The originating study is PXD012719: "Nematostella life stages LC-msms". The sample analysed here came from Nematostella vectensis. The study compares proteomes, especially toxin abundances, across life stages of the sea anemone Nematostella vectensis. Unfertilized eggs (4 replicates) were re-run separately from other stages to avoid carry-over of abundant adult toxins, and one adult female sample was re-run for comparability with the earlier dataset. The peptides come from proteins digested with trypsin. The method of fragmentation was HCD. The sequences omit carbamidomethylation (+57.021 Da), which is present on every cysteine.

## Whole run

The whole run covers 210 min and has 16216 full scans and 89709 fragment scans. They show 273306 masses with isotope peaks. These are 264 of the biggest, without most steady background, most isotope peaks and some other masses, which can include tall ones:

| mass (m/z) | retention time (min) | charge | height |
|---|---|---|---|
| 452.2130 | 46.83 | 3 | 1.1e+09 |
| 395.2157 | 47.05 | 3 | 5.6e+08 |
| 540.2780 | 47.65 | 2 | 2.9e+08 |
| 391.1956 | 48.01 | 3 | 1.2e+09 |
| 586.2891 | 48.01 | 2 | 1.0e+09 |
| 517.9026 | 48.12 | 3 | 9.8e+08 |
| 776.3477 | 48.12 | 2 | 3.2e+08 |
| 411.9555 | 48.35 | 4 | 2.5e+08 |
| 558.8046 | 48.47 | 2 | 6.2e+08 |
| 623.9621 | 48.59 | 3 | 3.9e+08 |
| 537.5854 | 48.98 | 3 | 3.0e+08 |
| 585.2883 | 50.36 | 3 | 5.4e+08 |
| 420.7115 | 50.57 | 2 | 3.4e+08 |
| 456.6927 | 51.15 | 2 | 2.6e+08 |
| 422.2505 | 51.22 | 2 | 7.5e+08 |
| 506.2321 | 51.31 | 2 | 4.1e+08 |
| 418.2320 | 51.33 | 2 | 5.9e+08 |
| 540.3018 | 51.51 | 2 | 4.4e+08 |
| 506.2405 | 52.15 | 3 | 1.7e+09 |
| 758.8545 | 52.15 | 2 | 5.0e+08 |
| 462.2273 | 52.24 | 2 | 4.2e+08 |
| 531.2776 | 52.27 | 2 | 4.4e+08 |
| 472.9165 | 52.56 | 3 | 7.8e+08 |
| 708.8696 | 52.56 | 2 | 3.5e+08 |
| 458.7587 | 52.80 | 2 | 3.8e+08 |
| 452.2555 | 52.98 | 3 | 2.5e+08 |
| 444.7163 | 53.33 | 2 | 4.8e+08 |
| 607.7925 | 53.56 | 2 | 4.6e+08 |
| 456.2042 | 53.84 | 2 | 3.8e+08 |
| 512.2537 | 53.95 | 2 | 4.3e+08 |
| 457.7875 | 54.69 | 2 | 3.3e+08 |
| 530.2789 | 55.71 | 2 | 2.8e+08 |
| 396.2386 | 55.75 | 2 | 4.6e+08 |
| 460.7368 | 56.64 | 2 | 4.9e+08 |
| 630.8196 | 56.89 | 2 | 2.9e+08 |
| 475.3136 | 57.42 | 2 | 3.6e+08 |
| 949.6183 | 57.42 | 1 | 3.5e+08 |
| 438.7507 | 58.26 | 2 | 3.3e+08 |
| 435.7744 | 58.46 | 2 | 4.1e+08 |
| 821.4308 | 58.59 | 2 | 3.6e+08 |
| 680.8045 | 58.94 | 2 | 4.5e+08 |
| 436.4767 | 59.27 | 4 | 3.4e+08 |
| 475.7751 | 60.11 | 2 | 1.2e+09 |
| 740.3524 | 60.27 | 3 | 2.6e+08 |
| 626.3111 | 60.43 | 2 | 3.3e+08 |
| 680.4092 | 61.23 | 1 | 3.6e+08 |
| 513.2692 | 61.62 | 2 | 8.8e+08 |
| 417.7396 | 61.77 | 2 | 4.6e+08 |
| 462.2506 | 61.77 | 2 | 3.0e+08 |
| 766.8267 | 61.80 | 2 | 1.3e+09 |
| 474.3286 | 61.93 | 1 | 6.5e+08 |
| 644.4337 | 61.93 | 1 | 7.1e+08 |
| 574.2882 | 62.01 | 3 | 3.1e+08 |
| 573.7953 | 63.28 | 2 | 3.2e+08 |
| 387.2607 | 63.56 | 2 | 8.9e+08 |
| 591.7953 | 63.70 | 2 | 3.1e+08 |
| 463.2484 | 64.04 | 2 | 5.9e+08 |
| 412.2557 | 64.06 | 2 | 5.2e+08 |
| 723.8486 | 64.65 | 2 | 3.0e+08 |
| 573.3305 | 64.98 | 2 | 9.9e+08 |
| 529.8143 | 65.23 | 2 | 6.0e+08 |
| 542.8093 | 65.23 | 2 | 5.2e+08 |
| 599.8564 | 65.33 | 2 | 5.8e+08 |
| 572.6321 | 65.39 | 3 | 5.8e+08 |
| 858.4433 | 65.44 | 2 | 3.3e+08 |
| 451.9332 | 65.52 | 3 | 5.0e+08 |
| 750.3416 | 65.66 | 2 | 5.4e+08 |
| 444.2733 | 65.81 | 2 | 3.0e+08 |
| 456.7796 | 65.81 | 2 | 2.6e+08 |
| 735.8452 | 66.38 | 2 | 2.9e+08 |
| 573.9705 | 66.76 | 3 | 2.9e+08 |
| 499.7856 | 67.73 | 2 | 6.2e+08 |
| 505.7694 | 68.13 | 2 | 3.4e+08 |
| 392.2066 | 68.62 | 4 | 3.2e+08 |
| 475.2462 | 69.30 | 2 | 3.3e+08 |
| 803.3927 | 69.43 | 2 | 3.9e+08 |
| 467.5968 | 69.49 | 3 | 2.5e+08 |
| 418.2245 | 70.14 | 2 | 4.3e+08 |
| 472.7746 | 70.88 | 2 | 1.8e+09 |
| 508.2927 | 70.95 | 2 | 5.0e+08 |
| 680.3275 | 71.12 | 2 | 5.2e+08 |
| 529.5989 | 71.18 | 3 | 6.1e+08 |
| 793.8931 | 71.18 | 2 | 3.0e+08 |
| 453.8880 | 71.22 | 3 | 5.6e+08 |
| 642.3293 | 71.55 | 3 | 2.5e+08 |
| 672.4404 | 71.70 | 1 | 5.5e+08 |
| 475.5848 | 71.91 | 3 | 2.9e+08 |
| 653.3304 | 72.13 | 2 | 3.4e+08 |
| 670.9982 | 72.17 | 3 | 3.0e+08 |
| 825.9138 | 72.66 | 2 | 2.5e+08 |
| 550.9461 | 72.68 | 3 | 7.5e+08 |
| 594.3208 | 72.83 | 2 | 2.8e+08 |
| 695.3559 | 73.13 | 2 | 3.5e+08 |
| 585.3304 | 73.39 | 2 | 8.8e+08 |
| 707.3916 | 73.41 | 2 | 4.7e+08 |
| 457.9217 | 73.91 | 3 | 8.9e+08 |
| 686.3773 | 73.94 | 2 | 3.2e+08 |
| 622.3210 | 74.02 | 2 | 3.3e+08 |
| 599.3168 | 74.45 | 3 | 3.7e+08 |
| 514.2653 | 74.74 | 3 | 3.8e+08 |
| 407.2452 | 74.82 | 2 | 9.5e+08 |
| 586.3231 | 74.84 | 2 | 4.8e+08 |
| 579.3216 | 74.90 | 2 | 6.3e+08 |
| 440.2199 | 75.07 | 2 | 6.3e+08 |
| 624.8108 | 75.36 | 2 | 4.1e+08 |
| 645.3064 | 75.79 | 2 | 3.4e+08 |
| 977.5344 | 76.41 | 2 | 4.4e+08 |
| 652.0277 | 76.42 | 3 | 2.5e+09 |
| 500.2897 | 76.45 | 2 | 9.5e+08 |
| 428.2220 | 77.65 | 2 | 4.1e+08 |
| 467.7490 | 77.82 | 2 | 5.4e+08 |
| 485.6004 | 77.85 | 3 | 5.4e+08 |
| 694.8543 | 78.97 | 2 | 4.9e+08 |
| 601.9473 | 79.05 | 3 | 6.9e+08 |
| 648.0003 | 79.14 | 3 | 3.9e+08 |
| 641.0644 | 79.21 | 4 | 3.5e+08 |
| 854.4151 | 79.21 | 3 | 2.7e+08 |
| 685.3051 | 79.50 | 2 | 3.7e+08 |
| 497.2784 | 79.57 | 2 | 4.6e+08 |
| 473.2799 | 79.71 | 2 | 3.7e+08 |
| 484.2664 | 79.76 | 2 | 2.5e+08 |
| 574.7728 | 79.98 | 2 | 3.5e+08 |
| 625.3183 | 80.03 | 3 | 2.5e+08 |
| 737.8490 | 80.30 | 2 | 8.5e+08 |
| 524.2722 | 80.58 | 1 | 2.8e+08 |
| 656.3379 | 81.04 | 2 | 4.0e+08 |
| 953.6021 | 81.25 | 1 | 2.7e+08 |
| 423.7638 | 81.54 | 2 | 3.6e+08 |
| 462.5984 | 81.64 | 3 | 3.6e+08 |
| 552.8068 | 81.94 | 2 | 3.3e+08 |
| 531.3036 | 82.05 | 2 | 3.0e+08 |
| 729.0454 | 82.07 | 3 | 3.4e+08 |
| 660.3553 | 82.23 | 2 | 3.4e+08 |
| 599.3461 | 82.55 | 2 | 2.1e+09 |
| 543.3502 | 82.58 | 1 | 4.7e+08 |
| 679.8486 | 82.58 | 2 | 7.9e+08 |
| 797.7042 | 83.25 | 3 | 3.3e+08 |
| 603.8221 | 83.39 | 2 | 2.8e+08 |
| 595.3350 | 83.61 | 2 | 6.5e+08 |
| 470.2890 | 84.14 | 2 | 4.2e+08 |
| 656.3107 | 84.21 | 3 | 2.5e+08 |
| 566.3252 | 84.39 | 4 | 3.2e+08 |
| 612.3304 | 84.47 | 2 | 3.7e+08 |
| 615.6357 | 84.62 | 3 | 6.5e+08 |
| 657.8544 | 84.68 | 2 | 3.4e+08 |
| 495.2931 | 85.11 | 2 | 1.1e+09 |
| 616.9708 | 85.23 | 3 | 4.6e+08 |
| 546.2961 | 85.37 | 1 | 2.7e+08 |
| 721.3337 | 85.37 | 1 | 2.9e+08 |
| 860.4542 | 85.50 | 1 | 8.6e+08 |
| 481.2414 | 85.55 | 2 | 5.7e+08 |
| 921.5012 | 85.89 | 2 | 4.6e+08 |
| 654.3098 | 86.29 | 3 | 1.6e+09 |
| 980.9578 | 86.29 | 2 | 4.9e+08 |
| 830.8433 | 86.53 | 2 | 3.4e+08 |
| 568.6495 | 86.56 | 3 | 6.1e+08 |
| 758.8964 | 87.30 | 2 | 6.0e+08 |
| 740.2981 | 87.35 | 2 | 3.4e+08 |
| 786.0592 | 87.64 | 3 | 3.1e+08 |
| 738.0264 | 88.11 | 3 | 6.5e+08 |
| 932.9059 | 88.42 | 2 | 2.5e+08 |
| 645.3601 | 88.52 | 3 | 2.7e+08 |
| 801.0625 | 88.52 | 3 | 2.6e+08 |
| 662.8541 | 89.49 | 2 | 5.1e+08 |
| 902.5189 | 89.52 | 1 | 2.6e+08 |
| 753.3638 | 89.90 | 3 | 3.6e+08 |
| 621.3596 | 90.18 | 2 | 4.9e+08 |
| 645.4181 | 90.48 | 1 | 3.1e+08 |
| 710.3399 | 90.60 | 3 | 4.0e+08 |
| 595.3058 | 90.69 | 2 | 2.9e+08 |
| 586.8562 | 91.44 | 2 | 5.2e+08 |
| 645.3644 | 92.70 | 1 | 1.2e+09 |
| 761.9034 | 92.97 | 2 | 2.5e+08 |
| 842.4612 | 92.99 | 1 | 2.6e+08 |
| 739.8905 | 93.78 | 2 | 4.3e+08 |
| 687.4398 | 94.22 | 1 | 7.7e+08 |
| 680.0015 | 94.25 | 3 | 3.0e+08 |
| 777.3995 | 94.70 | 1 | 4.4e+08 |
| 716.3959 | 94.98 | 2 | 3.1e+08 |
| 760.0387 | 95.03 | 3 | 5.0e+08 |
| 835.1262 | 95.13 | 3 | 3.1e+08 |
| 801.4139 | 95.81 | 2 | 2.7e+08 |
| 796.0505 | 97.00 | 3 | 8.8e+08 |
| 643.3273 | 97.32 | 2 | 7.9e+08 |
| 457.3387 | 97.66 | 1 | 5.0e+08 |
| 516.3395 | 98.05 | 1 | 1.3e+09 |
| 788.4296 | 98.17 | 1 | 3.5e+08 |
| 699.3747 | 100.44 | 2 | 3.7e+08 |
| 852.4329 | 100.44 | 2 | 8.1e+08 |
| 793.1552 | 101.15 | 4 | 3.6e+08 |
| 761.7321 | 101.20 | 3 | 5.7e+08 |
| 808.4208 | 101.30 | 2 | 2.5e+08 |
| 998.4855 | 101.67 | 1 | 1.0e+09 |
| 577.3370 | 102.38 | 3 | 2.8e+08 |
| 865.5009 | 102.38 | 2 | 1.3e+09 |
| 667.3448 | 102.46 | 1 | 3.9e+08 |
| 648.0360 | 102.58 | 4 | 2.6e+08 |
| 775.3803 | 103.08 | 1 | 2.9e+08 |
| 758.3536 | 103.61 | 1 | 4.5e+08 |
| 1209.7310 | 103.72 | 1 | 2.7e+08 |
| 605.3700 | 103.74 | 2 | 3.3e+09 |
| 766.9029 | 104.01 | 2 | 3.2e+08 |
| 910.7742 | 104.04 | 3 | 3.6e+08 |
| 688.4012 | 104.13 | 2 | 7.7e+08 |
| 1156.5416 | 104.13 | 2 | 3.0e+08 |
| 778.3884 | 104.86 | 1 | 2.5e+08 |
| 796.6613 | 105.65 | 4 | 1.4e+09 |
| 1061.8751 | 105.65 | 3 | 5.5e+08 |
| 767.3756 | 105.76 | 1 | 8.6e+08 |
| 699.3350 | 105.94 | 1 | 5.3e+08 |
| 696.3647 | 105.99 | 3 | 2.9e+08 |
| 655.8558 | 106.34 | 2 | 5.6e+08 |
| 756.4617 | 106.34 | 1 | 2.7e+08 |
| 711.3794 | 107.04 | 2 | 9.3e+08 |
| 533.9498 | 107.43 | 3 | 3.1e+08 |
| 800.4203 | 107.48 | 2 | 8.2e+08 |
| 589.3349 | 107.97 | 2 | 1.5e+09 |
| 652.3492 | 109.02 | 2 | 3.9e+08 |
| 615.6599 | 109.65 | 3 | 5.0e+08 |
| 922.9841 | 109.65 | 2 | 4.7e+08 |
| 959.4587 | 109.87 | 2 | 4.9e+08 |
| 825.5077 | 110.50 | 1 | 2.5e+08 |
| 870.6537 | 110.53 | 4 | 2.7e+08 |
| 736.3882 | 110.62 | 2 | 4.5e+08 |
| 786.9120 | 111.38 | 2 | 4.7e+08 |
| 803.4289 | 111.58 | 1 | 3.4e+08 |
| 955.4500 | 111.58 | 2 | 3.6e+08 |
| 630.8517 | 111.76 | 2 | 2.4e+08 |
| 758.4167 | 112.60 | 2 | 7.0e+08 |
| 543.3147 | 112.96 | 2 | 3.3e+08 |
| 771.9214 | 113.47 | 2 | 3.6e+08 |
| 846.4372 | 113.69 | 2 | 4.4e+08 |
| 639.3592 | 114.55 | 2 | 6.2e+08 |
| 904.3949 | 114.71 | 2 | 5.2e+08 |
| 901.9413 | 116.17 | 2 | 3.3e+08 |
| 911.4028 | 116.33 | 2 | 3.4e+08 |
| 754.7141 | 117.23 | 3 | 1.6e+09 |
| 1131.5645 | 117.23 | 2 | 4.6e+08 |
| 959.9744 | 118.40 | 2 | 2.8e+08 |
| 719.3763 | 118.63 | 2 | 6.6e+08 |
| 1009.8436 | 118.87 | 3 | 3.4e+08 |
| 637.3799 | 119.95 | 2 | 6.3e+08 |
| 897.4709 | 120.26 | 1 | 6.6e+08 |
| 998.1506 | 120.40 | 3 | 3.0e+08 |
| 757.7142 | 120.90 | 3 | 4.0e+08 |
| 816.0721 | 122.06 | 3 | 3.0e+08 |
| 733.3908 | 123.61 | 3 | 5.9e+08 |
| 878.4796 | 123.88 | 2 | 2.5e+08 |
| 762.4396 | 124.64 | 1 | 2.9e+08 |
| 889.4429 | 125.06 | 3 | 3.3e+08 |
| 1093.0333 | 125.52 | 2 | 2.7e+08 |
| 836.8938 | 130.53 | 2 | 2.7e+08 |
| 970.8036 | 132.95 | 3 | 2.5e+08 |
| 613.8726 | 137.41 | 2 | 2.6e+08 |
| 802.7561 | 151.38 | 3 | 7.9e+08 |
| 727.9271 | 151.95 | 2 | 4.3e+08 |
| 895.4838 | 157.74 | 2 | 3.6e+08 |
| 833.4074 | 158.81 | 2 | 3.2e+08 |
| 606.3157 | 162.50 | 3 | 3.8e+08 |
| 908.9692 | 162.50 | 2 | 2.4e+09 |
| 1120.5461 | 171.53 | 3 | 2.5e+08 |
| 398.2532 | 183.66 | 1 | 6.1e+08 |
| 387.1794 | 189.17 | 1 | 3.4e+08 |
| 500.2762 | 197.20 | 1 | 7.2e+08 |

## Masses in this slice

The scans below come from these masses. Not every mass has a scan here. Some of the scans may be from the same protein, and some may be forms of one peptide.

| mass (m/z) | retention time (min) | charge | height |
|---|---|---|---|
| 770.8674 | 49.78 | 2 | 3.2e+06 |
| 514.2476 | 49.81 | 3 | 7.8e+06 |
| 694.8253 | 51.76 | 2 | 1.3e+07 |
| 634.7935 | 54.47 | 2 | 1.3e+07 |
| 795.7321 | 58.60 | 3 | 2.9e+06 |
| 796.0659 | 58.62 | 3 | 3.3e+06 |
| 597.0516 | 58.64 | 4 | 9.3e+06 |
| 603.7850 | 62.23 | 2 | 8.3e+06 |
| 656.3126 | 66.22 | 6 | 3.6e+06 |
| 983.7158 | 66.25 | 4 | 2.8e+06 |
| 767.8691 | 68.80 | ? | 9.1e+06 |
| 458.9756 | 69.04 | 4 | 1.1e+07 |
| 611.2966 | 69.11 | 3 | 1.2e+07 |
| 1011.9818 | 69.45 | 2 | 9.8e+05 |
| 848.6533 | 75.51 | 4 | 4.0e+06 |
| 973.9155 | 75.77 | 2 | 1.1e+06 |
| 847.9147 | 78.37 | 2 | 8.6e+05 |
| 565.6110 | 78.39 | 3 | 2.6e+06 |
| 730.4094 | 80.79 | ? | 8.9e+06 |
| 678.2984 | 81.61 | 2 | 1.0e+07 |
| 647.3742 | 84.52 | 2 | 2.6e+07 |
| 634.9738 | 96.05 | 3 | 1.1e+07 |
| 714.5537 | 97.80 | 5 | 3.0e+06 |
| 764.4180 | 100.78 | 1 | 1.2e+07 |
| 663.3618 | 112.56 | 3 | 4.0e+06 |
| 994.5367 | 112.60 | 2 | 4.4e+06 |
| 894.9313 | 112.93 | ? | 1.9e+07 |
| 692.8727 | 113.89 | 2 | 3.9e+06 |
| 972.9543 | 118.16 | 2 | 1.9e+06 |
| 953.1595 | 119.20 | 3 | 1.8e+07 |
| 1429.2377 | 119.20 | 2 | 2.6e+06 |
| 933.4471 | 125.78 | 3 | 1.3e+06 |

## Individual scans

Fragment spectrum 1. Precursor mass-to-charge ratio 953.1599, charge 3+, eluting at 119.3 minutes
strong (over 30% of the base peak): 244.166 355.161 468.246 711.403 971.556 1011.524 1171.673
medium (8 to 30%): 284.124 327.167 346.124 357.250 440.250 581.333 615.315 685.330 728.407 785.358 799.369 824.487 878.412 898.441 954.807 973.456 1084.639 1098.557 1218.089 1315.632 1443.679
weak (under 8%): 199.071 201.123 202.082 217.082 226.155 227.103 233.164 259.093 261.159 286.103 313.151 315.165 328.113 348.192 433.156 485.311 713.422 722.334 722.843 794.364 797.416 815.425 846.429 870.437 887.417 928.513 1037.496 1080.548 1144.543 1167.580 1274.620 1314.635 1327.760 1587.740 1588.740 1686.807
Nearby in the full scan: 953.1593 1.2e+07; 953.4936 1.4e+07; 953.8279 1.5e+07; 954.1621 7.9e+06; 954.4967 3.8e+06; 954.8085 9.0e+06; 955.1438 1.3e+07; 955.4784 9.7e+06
Annotated peaks: 199.071 (internal-SE-H2O), 201.123 (internal-LS), 217.082 (internal-SE), 226.155 (y2-H2O), 227.103 (internal-PE), 233.164 (internal-IF-CO), 244.166 (y2), 259.093 (internal-EE), 261.159 (internal-IF), 284.124 (internal-PEG), 328.113 (internal-SEE-H2O), 346.124 (internal-SEE), 348.192 (internal-SIF), 355.161 (internal-PEGA), 357.250 (y3), 433.156 (internal-SSEE), 468.246 (internal-PEGAI), 485.311 (y5), 685.330 (b6), 711.403 (y7), 722.334 (b14^2), 785.358 (b16-H2O^2), 794.364 (b16^2), 799.369 (b8), 824.487 (y8), 878.412 (b18-H2O^2), 887.417 (b18^2), 898.441 (b9), 971.556 (y9), 1011.524 (b10), 1080.548 (b11-H2O), 1084.639 (y10), 1098.557 (b11), 1167.580 (b12-H2O), 1171.673 (y11), 1314.635 (b13), 1315.632 (b13+i), 1327.760 (y13), 1443.679 (b14), 1587.740 (b16), 1588.740 (b16+i), 1686.807 (b17)
Top hit: GIFTHEGGVLSSEESGVSIFIPEGAIPK
Conf.: 99%

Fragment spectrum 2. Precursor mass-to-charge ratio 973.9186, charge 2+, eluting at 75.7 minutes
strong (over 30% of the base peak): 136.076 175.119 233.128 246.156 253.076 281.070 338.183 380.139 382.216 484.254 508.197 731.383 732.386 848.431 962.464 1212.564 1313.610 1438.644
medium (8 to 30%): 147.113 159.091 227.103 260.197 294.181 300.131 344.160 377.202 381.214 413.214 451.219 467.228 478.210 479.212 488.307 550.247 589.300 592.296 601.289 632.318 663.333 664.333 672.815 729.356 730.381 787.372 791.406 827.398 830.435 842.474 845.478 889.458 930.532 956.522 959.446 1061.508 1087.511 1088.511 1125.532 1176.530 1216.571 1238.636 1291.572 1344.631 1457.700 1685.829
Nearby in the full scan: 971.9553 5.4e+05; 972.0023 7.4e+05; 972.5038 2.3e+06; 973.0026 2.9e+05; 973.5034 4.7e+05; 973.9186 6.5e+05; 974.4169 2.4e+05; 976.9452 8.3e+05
Annotated peaks: 136.076 (imm Y), 175.119 (y1), 338.183 (y2), 467.228 (y3), 787.372 (y13^2), 791.406 (y6), 848.431 (y7), 962.464 (y8), 1125.532 (y9), 1212.564 (y10), 1313.610 (y11)
Top hit: EDEPYTSYNGPQVEYR
Conf.: 90%

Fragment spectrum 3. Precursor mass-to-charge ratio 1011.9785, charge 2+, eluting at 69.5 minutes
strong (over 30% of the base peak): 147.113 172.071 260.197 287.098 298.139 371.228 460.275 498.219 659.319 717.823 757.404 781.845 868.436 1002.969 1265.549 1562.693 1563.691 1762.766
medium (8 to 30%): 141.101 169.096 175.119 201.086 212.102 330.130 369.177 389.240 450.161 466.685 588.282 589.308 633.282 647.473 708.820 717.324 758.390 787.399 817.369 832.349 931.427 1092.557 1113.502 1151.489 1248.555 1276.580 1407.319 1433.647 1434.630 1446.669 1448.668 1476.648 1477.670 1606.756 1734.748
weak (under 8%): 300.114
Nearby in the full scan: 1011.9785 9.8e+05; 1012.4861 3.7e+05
Annotated peaks: 141.101 (internal-PA-CO), 147.113 (y1), 169.096 (internal-PA), 172.071 (b2), 201.086 (internal-AE), 212.102 (internal-NP), 260.197 (y2), 287.098 (b3), 298.139 (internal-PAE), 330.130 (internal-EAE), 369.177 (internal-PAEA), 371.228 (y3-H2O), 389.240 (y3), 450.161 (b4), 460.275 (y4), 498.219 (internal-PAEAE), 633.282 (b11^2), 708.820 (b13-NH3^2), 717.324 (b13^2), 717.823 (b13^2+i), 757.404 (y7), 781.845 (b14^2), 817.369 (b15^2), 868.436 (y15^2), 931.427 (b8), 1002.969 (precursor-NH3^2), 1265.549 (b11), 1433.647 (b13), 1562.693 (b14), 1563.691 (b14+i), 1762.766 (b16)
Top hit: NGDYPIRDGYNPAEAEIK with an M+1 precursor
Conf.: 99%

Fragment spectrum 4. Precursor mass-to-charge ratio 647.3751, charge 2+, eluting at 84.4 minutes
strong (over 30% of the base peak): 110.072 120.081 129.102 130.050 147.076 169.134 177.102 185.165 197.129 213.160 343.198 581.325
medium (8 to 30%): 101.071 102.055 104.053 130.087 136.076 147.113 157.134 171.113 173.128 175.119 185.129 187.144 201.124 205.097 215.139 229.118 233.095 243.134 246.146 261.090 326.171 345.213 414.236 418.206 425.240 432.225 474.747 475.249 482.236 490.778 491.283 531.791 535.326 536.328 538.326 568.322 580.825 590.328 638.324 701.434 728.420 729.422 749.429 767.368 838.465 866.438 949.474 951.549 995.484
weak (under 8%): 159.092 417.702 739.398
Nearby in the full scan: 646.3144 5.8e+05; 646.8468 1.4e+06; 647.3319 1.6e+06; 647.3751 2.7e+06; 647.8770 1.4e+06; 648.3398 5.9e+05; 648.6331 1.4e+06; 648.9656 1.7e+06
Annotated peaks: 101.071 (imm Q), 102.055 (imm E), 130.050 (y1-NH3), 147.076 (y1), 229.118 (y2-NH3), 246.146 (y2), 326.171 (b3-NH3), 343.198 (b3), 414.236 (b4), 425.240 (internal-PVEV), 538.326 (y5-NH3), 739.398 (b7), 838.465 (b8), 951.549 (b9)
Top hit: DKVAPVEVIPVQ
Conf.: 99%

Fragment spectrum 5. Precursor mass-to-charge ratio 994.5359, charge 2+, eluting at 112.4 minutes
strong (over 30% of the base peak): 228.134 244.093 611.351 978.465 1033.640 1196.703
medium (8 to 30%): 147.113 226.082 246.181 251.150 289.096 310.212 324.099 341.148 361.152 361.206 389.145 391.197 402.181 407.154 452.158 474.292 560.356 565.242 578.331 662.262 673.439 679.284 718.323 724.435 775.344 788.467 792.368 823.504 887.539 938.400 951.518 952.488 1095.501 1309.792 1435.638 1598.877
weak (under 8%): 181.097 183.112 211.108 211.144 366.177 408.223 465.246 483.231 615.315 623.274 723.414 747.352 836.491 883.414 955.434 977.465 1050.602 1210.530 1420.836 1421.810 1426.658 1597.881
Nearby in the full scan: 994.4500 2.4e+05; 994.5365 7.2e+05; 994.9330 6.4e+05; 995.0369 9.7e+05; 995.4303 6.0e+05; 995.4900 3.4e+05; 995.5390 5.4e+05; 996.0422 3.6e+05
Annotated peaks: 147.113 (y1), 211.108 (b2-NH3), 211.144 (internal-PI), 228.134 (b2), 246.181 (y2), 251.150 (internal-IH), 289.096 (internal-CQ), 310.212 (internal-PIV), 324.099 (internal-YC), 361.206 (y3), 366.177 (internal-HID), 391.197 (b3), 402.181 (internal-CQL), 452.158 (internal-YCQ), 465.246 (internal-HIDV), 474.292 (y4), 560.356 (internal-PIVIH), 565.242 (internal-YCQL), 611.351 (y5), 662.262 (b5-NH3), 673.439 (internal-PIVIHI), 679.284 (b5), 724.435 (y6), 775.344 (b6-NH3), 792.368 (b6), 823.504 (y7), 938.400 (b7-NH3), 955.434 (b7), 1033.640 (y9), 1196.703 (y10), 1309.792 (y11), 1597.881 (y13), 1598.877 (y13+i)
Top hit: LNYCQLYPIVIHIDVK
Conf.: 99%
Likely interfering peptide: ENYFPQDPDFITDEMK, 2+, precursor 994.93. Ions: 244.093 (b2), 407.154 (b3), 623.274 (y5), 1095.501 (y9), 1210.530 (y10), 1435.638 (y12)

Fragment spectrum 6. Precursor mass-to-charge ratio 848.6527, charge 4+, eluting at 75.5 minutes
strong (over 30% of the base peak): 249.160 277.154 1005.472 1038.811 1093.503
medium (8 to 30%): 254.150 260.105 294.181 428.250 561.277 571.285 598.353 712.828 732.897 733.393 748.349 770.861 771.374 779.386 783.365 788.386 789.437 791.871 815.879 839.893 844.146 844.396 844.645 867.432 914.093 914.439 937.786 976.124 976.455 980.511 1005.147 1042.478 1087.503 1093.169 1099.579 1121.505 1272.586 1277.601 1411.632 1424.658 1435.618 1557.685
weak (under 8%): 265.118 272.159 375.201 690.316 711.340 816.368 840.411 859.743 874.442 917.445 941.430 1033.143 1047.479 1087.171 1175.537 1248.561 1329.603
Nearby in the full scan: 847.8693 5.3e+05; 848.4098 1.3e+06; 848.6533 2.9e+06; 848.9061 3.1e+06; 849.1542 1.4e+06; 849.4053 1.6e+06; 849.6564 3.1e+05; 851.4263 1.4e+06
Annotated peaks: 249.160 (a2), 265.118 (internal-YT), 277.154 (b2), 294.181 (y2), 571.285 (y4), 770.861 (y13-NH3^2), 779.386 (y13^2), 783.365 (y6), 844.146 (precursor-NH3^4), 844.396 (precursor-NH3^4+i), 844.645 (precursor-NH3^4+2i), 859.743 (y22^3), 914.093 (y23^3), 937.786 (y24^3), 976.124 (y25^3), 976.455 (y25^3+i), 1005.147 (y26^3), 1005.472 (b18-H2O^2), 1033.143 (b27^3), 1038.811 (y27^3), 1093.169 (y28^3), 1093.503 (y28^3+i)
Top hit: IYTSDAYTARPYSSEQPPPRPTEPDNYFK with an M+1 precursor
Conf.: 85%

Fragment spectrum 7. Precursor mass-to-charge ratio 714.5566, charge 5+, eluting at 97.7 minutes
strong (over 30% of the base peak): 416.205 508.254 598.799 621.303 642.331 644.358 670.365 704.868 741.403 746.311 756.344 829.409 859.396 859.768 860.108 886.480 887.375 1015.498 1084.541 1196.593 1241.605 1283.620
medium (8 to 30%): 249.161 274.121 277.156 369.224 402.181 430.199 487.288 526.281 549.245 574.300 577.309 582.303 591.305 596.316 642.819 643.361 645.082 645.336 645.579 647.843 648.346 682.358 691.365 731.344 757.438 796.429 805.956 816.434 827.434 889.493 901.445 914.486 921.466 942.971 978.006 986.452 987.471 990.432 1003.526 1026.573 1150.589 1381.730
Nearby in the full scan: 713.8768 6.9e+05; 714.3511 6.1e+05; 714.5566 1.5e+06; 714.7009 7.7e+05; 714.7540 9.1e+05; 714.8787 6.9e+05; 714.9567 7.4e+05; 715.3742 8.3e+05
Annotated peaks: 430.199 (b7^2), 596.316 (y6), 598.799 (y11^2), 642.331 (y18^3), 746.311 (b6), 756.344 (y7), 827.434 (y23^3), 859.396 (b7), 859.768 (y24^3), 860.108 (y24^3+i), 887.375 (y8), 986.452 (y9), 990.432 (b8), 1196.593 (y11), 1283.620 (y12)
Top hit: VCKEN[Deamidated]NIMPPLDTEKGETLLSPLVMCGPHGTK with an M+2 precursor
Conf.: 50%
Other possibilities: VCKENN[Deamidated]IMPPLDTEKGETLLSPLVMCGPHGTK with an M+2 precursor - 40%

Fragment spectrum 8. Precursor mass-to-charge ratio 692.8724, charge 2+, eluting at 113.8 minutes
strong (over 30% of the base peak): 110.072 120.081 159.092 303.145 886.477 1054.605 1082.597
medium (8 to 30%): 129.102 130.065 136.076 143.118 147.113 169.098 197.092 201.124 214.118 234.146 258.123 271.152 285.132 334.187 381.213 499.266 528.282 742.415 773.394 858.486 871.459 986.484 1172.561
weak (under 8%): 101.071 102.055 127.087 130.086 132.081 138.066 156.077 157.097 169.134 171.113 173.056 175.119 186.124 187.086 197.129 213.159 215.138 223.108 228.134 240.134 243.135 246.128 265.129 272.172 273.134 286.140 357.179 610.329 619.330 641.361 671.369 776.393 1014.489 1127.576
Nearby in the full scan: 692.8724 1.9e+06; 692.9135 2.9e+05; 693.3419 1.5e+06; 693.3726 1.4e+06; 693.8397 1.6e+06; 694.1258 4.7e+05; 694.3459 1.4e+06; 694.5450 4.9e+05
Annotated peaks: none made
Top hit: unidentified

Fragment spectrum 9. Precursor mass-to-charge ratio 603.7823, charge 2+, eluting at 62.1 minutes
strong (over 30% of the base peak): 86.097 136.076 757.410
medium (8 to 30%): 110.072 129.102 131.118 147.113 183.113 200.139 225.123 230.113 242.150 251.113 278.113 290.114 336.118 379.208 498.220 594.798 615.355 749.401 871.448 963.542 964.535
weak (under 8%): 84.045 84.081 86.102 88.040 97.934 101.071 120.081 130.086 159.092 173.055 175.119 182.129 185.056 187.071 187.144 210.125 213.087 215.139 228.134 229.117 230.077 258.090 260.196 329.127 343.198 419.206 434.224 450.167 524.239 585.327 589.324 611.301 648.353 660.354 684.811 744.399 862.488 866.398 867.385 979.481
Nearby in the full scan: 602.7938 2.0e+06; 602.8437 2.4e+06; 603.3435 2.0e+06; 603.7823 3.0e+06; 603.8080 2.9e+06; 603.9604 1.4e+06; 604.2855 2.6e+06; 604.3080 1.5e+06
Annotated peaks: 84.045 (imm E-H2O), 84.081 (imm K-NH3), 86.097 (imm L/I), 88.040 (a1), 129.102 (y1-H2O), 130.086 (y1-NH3), 136.076 (imm Y), 147.113 (y1), 173.055 (b2), 260.196 (y2), 278.113 (internal-YN), 336.118 (b3), 379.208 (y7^2), 450.167 (b4), 498.220 (internal-PAEAE), 589.324 (y5), 611.301 (internal-PAEAEI), 660.354 (y6), 757.410 (y7), 871.448 (y8)
Top hit: DGYNPAEAEIK
Conf.: 90%

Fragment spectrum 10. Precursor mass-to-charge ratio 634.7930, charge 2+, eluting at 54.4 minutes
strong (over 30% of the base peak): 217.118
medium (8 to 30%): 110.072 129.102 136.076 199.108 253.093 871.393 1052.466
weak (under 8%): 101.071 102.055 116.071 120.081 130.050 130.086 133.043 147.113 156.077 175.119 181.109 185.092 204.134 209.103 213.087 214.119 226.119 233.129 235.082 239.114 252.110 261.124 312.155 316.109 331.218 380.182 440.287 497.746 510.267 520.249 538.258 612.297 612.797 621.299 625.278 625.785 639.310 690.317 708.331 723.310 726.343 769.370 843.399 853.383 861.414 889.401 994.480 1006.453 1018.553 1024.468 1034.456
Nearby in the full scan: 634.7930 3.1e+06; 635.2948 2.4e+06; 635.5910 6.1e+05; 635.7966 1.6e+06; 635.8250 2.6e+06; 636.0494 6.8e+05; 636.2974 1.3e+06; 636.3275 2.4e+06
Annotated peaks: 102.055 (a1), 110.072 (imm H), 136.076 (imm Y), 181.109 (internal-AH-CO), 199.108 (y2-H2O), 209.103 (internal-AH), 213.087 (b2-H2O), 217.118 (y2), 233.129 (internal-YP-CO), 239.114 (internal-HT), 261.124 (internal-YP), 312.155 (b3-H2O), 380.182 (y3), 510.267 (a5), 520.249 (b5-H2O), 538.258 (b5), 621.299 (b6-H2O), 625.785 (precursor-H2O^2), 639.310 (b6), 708.331 (b7-H2O), 726.343 (b7), 861.414 (a8), 871.393 (b8-H2O), 889.401 (b8), 1024.468 (a9), 1034.456 (b9-H2O), 1052.466 (b9)
Top hit: ETVAHTSYYPT
Conf.: 99%

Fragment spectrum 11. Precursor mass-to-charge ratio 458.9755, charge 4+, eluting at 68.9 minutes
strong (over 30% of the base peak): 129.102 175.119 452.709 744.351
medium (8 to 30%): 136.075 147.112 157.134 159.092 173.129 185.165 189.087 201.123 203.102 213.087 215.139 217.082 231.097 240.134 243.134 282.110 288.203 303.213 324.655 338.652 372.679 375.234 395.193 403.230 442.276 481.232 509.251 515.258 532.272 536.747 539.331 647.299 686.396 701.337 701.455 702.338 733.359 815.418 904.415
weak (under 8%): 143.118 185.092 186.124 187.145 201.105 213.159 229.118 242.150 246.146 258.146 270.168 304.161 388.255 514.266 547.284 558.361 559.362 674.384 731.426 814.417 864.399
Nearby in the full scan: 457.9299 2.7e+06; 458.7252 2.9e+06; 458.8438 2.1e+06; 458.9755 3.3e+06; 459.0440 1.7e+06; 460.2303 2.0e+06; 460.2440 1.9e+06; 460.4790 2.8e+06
Annotated peaks: 175.119 (y1), 282.110 (b4^2), 304.161 (y2), 338.652 (b5^2), 372.679 (y6^2), 395.193 (b6^2), 403.230 (y3), 452.709 (b7^2), 509.251 (b8^2), 514.266 (y4-H2O), 532.272 (y4), 647.299 (y5), 744.351 (y6), 904.415 (b7)
Top hit: HQHCLLDIAPDEVER with an M+1 precursor
Conf.: 99%

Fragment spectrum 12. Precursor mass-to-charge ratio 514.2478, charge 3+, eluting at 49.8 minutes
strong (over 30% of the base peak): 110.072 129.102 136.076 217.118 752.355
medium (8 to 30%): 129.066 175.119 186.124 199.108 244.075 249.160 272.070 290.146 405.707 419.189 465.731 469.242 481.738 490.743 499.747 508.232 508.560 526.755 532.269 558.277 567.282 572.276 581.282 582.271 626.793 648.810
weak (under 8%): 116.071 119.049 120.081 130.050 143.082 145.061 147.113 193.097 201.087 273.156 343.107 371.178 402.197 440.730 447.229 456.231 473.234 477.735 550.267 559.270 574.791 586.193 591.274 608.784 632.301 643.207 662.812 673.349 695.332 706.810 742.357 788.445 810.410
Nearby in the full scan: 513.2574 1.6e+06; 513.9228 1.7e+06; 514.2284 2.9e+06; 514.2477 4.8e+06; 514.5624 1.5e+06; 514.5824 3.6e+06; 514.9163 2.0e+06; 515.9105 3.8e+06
Annotated peaks: 110.072 (imm H), 136.076 (imm Y), 145.061 (b2), 186.124 (internal-GK), 199.108 (y2-H2O), 217.118 (y2), 273.156 (b3), 402.197 (b4), 405.707 (b8^2), 447.229 (b9-H2O^2), 456.231 (b9^2), 490.743 (b10-H2O^2), 499.747 (b10^2), 572.276 (b11-H2O^2), 581.282 (b11^2), 662.812 (b12^2), 673.349 (b7), 810.410 (b8)
Top hit: SGKETVAHTSYYPT
Conf.: 99%

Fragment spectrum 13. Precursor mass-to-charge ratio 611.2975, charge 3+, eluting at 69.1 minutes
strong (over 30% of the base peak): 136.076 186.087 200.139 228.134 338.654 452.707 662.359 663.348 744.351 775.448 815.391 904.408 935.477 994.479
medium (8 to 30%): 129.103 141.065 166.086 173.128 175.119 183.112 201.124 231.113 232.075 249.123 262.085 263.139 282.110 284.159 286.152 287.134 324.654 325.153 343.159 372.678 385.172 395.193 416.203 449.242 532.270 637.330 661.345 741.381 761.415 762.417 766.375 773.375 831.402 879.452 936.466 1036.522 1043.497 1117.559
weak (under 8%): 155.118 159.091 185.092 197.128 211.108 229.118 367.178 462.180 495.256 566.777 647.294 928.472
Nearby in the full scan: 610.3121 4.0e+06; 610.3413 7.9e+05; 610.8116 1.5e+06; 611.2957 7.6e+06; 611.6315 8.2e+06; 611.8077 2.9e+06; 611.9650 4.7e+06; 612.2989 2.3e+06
Annotated peaks: 175.119 (y1), 282.110 (b4^2), 286.152 (y2-H2O), 287.134 (y2-NH3), 338.654 (b5^2), 372.678 (y6^2), 385.172 (b3-H2O), 395.193 (b6^2), 452.707 (b7^2), 532.270 (y4), 647.294 (y5), 744.351 (y6), 815.391 (y7), 904.408 (b7), 928.472 (y8), 1043.497 (y9)
Top hit: HQHCLLDIAPDEVER
Conf.: 99%

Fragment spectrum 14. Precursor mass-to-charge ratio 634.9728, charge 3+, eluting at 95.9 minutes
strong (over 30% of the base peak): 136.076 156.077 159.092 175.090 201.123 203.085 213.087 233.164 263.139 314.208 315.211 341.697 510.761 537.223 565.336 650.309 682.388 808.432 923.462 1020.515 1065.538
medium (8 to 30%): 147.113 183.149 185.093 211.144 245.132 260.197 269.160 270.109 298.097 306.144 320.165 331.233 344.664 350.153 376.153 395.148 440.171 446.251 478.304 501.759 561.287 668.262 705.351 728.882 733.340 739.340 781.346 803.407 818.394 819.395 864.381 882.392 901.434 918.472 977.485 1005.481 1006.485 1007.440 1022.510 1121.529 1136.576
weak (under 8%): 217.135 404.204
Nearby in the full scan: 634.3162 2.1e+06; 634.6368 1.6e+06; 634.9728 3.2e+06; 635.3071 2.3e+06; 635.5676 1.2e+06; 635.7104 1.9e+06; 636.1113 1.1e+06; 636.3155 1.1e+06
Annotated peaks: 147.113 (y1), 159.092 (imm W), 175.090 (internal-AM-CO), 183.149 (a2), 185.093 (internal-PD-CO), 203.085 (internal-AM), 211.144 (b2), 213.087 (internal-PD), 260.197 (y2), 270.109 (internal-PDG), 298.097 (internal-HC), 306.144 (internal-SFA), 314.208 (y3-NH3), 331.233 (y3), 395.148 (internal-PHC), 440.171 (internal-HCAA), 478.304 (y4), 501.759 (y9-H2O^2), 510.761 (y9^2), 537.223 (internal-PHCAA), 561.287 (y10^2), 565.336 (y5), 650.309 (b6), 668.262 (internal-PHCAAM), 781.346 (b7), 808.432 (y7), 864.381 (b8-H2O), 882.392 (b8), 923.462 (y8), 1020.515 (y9)
Top hit: LPHCAAMTPDGWSFALK with an M+1 precursor
Conf.: 99%

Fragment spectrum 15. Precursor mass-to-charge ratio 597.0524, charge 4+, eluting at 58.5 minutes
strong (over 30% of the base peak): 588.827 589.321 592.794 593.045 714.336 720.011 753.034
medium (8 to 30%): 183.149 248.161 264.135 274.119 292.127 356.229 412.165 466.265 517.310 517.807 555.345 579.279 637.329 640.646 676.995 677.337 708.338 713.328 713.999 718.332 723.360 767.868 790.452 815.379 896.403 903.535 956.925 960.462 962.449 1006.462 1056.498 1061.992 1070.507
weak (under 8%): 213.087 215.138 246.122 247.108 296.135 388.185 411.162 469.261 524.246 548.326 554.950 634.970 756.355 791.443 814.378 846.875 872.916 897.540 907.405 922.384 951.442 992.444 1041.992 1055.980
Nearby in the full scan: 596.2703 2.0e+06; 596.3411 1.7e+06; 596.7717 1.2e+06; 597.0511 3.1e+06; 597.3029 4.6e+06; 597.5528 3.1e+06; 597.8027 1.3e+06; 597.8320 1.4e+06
Annotated peaks: 466.265 (y4), 554.950 (b13^3), 579.279 (y9^2), 592.794 (precursor-NH3^4), 593.045 (precursor-NH3^4+i), 640.646 (b15^3), 676.995 (y16^3), 713.999 (b17^3), 714.336 (b17^3+i), 720.011 (y17^3), 723.360 (y6), 753.034 (y18^3), 815.379 (y13-H2O^2), 872.916 (y14^2), 951.442 (b15-H2O^2), 960.462 (b15^2), 1006.462 (y16-NH3^2), 1041.992 (b16^2), 1061.992 (b17-NH3^2), 1070.507 (b17^2)
Top hit: KVEQRPEVFDRYDQEYGVK
Conf.: 99%

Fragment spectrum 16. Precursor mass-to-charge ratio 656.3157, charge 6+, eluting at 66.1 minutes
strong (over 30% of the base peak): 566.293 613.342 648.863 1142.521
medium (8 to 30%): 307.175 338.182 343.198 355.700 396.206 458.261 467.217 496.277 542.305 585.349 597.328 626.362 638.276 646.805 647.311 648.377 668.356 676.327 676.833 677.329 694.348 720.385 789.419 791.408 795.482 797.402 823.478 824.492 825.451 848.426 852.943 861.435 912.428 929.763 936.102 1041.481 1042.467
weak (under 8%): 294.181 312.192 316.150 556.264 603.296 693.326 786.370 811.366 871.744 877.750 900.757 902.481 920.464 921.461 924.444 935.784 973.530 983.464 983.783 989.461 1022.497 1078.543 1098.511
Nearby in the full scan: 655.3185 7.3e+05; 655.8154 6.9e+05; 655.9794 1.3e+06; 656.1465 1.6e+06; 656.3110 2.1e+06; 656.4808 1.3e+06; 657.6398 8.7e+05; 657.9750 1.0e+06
Annotated peaks: 338.182 (y2), 396.206 (y6^2), 467.217 (y3), 566.293 (y4), 677.329 (y5-NH3), 694.348 (y5), 786.370 (b20^3), 791.408 (y6), 848.426 (y7), 935.784 (b24^3), 983.464 (b9), 1098.511 (b10)
Top hit: SSISRPPEEDLHPERPREDEPYTSYNGPQVEYR with an M+3 precursor
Conf.: 75%
Other possibilities: SSISRPPEEDLHPERPREDEPYTSYN[Deamidated]GPQVEYR with an M+2 precursor - 15%

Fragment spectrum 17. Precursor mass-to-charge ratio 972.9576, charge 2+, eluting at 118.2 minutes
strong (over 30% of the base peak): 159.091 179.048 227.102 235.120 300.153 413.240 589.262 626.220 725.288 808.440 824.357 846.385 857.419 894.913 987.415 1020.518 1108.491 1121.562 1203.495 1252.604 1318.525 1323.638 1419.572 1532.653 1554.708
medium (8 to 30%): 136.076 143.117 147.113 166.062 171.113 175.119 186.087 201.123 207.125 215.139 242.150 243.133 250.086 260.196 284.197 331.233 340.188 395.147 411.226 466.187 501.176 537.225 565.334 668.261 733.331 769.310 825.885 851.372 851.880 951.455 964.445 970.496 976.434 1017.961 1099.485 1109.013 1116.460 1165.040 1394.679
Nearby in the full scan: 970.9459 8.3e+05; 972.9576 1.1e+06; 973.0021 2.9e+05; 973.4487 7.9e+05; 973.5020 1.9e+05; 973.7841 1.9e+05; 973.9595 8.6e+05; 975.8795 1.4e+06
Annotated peaks: 147.113 (y1), 159.091 (imm W), 260.196 (y2), 331.233 (y3), 395.147 (internal-PHC), 537.225 (internal-PHCAA), 565.334 (y5), 668.261 (internal-PHCAAM), 808.440 (y7), 824.357 (b7), 846.385 (y15^2), 894.913 (y16^2), 964.445 (precursor-NH3^2), 1020.518 (y9), 1121.562 (y10), 1252.604 (y11), 1323.638 (y12), 1394.679 (y13), 1554.708 (y14)
Top hit: [Carbamyl]-LPHCAAMTPDGWSFALK
Conf.: 70%
Likely interfering peptide: IGIQLTDSEYVVCCMR, 2+, precursor 972.45. Ions: 171.113 (b2), 175.119 (y1), 284.197 (b3), 466.187 (y3), 626.220 (y4), 725.288 (y5), 987.415 (y7), 1116.460 (y8), 1203.495 (y9), 1318.525 (y10), 1419.572 (y11), 1532.653 (y12)

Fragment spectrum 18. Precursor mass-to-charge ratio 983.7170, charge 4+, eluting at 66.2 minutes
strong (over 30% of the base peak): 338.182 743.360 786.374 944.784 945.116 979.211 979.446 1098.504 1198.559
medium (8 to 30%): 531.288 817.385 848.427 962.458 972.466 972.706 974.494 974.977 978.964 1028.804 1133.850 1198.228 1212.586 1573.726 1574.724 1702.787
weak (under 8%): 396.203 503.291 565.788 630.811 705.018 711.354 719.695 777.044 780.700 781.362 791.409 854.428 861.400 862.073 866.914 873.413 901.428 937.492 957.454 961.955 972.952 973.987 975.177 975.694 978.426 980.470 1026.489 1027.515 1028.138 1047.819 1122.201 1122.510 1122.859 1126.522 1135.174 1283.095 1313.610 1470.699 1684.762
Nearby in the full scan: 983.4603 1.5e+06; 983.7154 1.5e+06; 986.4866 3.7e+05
Annotated peaks: 338.182 (y2), 396.203 (y6^2), 503.291 (a5), 531.288 (b5), 705.018 (b18^3), 743.360 (b19^3), 786.374 (b20^3), 791.409 (y6), 848.427 (y7), 854.428 (b8), 861.400 (y21^3), 944.784 (y23^3), 945.116 (y23^3+i), 962.458 (y8), 978.964 (precursor-NH3^4), 979.211 (precursor-NH3^4+i), 1028.138 (b26^3), 1098.504 (b10), 1122.201 (b29^3), 1133.850 (y28^3), 1198.228 (b31^3), 1198.559 (b31^3+i), 1283.095 (y21-NH3^2), 1313.610 (y11), 1573.726 (y13), 1574.724 (b14), 1684.762 (y14-H2O), 1702.787 (y14)
Top hit: SSISRPPEEDLHPERPREDEPYTSYNGPQVEYR with an M+2 precursor
Conf.: 90%

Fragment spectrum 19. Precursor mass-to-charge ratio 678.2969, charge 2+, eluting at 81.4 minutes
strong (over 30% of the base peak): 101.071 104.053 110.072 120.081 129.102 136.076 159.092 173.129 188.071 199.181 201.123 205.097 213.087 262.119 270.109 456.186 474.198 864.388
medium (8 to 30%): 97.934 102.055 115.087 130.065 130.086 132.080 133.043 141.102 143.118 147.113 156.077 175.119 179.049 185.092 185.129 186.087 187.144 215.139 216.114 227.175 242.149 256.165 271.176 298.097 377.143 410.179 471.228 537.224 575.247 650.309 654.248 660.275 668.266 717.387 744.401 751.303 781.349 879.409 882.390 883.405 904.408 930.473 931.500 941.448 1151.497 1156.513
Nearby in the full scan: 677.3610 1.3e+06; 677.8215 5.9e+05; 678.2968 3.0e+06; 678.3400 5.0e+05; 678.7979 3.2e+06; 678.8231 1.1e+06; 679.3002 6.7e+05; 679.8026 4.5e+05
Annotated peaks: 104.053 (imm M), 110.072 (imm H), 133.043 (imm C(cam)), 159.092 (imm W), 205.097 (y1), 262.119 (y2), 270.109 (internal-PDG), 377.143 (y3), 456.186 (y4-H2O), 474.198 (y4), 537.224 (internal-PHCAA), 575.247 (y5), 650.309 (b6), 668.266 (internal-PHCAAM), 781.349 (b7), 864.388 (b8-H2O), 882.390 (b8), 1151.497 (b11)
Top hit: LPHCAAMTPDGW
Conf.: 99%

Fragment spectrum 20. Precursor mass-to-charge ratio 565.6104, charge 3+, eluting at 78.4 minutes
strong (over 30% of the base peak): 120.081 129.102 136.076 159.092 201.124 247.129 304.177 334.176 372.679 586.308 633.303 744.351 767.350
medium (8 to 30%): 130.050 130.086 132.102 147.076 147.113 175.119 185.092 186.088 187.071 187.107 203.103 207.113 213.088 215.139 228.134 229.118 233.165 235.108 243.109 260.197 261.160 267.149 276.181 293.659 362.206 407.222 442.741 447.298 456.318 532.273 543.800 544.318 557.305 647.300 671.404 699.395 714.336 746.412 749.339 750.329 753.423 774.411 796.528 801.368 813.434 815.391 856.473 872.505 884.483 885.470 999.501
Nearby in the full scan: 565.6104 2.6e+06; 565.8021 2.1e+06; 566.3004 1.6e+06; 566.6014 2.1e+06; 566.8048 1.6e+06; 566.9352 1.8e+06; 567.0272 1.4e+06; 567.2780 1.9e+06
Against scan 13, this peptide measures about 137.06 Da lighter. Shared peaks include that scan's y1, y4, y5, y6, y6^2 and y7. Moved by the same mass: scan 13's b7 to 767.350 (b6 here).
Annotated peaks: 175.119 (y1), 372.679 (y6^2), 532.273 (y4), 647.300 (y5), 744.351 (y6), 749.339 (b6-H2O), 750.329 (b6-NH3), 767.350 (b6), 815.391 (y7)
Top hit: QHCLLDIAPDEVER
Conf.: 90%

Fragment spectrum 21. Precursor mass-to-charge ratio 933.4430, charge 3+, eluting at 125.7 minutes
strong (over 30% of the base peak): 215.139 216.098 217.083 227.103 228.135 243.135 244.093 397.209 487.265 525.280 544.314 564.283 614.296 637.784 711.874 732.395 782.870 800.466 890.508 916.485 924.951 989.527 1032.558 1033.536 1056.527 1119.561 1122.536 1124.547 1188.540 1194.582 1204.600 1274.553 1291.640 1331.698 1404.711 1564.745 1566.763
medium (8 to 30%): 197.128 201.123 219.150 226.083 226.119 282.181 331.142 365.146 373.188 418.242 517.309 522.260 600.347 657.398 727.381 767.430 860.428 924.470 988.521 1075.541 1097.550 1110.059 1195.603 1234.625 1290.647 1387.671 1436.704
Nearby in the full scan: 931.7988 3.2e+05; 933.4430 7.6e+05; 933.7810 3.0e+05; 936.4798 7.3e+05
Annotated peaks: 217.083 (b2), 418.242 (y4), 517.309 (y5), 1075.541 (y10), 1204.600 (y11), 1387.671 (y13-NH3), 1404.711 (y13)
Top hit: SEVPDSVVTSDFESLEDDTQVVATAR with an M+2 precursor
Conf.: 60%

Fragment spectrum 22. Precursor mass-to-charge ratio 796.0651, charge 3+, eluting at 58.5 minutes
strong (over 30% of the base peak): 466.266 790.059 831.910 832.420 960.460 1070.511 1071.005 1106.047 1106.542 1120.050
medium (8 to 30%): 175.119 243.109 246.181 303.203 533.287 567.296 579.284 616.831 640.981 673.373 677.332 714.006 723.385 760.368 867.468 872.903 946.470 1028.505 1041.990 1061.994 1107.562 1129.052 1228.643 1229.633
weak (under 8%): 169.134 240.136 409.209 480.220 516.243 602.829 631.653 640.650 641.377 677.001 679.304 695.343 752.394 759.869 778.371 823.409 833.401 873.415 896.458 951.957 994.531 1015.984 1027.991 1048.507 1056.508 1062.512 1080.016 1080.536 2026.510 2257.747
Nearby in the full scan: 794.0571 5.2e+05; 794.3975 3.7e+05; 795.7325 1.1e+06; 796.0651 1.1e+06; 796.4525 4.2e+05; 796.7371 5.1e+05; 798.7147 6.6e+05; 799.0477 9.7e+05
Annotated peaks: 246.181 (y2), 303.203 (y3), 466.266 (y4), 579.284 (y9^2), 641.377 (b5), 677.001 (y16^3), 677.332 (y16^3+i), 759.869 (y12^2), 760.368 (y12^2+i), 790.059 (precursor-NH3^3), 823.409 (b13-NH3^2), 831.910 (b13^2), 867.468 (b7), 872.903 (y14^2), 951.957 (b15-NH3^2), 960.460 (b15^2), 1041.990 (b16^2), 1061.994 (b17-NH3^2), 1070.511 (b17^2), 1071.005 (y17-NH3^2), 1120.050 (b18^2), 1129.052 (y18^2), 1228.643 (b10)
Top hit: KVEQRPEVFDRYDQEYGVK with an M+1 precursor
Conf.: 99%

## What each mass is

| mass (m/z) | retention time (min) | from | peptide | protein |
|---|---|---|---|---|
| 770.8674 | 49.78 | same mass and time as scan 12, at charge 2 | SGKETVAHTSYYPT | Tight junction protein ZO-1 (A7S398) |
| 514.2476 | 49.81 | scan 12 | SGKETVAHTSYYPT | Tight junction protein ZO-1 (A7S398) |
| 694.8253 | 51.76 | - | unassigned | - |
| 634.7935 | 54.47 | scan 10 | ETVAHTSYYPT | Tight junction protein ZO-1 (A7S398) |
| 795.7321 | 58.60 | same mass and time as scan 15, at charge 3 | KVEQRPEVFDRYDQEYGVK | Tight junction protein ZO-1 (A7S398) |
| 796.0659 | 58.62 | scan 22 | KVEQRPEVFDRYDQEYGVK with an M+1 precursor | Tight junction protein ZO-1 (A7S398) |
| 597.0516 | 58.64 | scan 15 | KVEQRPEVFDRYDQEYGVK | Tight junction protein ZO-1 (A7S398) |
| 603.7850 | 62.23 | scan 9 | DGYNPAEAEIK | Tight junction protein ZO-1 (A7S398) |
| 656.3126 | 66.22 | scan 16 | SSISRPPEEDLHPERPREDEPYTSYNGPQVEYR with an M+3 precursor (uncertain) | Tight junction protein ZO-1 (A7S398) |
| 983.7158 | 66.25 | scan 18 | SSISRPPEEDLHPERPREDEPYTSYNGPQVEYR with an M+2 precursor | Tight junction protein ZO-1 (A7S398) |
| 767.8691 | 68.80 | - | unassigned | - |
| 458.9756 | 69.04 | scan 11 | HQHCLLDIAPDEVER with an M+1 precursor | Tight junction protein ZO-1 (A7S398) |
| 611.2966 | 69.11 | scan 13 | HQHCLLDIAPDEVER | Tight junction protein ZO-1 (A7S398) |
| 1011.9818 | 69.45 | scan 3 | NGDYPIRDGYNPAEAEIK with an M+1 precursor | Tight junction protein ZO-1 (A7S398) |
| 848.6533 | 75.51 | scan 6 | IYTSDAYTARPYSSEQPPPRPTEPDNYFK with an M+1 precursor | Tight junction protein ZO-1 (A7S398) |
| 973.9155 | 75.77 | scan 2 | EDEPYTSYNGPQVEYR | Tight junction protein ZO-1 (A7S398) |
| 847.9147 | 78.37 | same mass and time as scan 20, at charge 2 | QHCLLDIAPDEVER | Tight junction protein ZO-1 (A7S398) |
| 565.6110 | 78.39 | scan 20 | QHCLLDIAPDEVER | Tight junction protein ZO-1 (A7S398) |
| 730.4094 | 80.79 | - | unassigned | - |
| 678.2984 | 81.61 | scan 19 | LPHCAAMTPDGW | Tight junction protein ZO-1 (A7S398) |
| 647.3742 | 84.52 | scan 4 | DKVAPVEVIPVQ | Tight junction protein ZO-1 (A7S398) |
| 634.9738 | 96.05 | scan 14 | LPHCAAMTPDGWSFALK with an M+1 precursor | Tight junction protein ZO-1 (A7S398) |
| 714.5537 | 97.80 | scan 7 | VCKEN[Deamidated]NIMPPLDTEKGETLLSPLVMCGPHGTK with an M+2 precursor (uncertain) | Tight junction protein ZO-1 (A7S398) |
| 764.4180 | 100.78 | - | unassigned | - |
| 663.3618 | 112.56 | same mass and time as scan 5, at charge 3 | LNYCQLYPIVIHIDVK | Tight junction protein ZO-1 (A7S398) |
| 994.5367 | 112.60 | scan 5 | LNYCQLYPIVIHIDVK | Tight junction protein ZO-1 (A7S398) |
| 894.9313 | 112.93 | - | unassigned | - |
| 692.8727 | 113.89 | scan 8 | unassigned | - |
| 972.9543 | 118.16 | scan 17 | [Carbamyl]-LPHCAAMTPDGWSFALK (uncertain) | Tight junction protein ZO-1 (A7S398), if the peptide is right |
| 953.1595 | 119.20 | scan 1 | GIFTHEGGVLSSEESGVSIFIPEGAIPK | Tight junction protein ZO-1 (A7S398) |
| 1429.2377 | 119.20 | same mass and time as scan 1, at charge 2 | GIFTHEGGVLSSEESGVSIFIPEGAIPK | Tight junction protein ZO-1 (A7S398) |
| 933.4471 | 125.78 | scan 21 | SEVPDSVVTSDFESLEDDTQVVATAR with an M+2 precursor (uncertain) | Tight junction protein ZO-1 (A7S398), if the peptide is right |

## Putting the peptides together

- Scans 1, 2, 3, 4, 5, 6, 7, 9, 10, 11, 12, 13, 14, 15, 16, 18, 19, 20 and 22: 16 peptides of Tight junction protein ZO-1 (NEMVEDRAFT_v1g242549, A7S398). These scans cover residues 317-347, 454-486, 564-581, 589-607, 622-633, 665-678, 732-760, 815-842, 852-883 and 892-908 of its 1114 residues. Scans 17 and 21 may belong here too.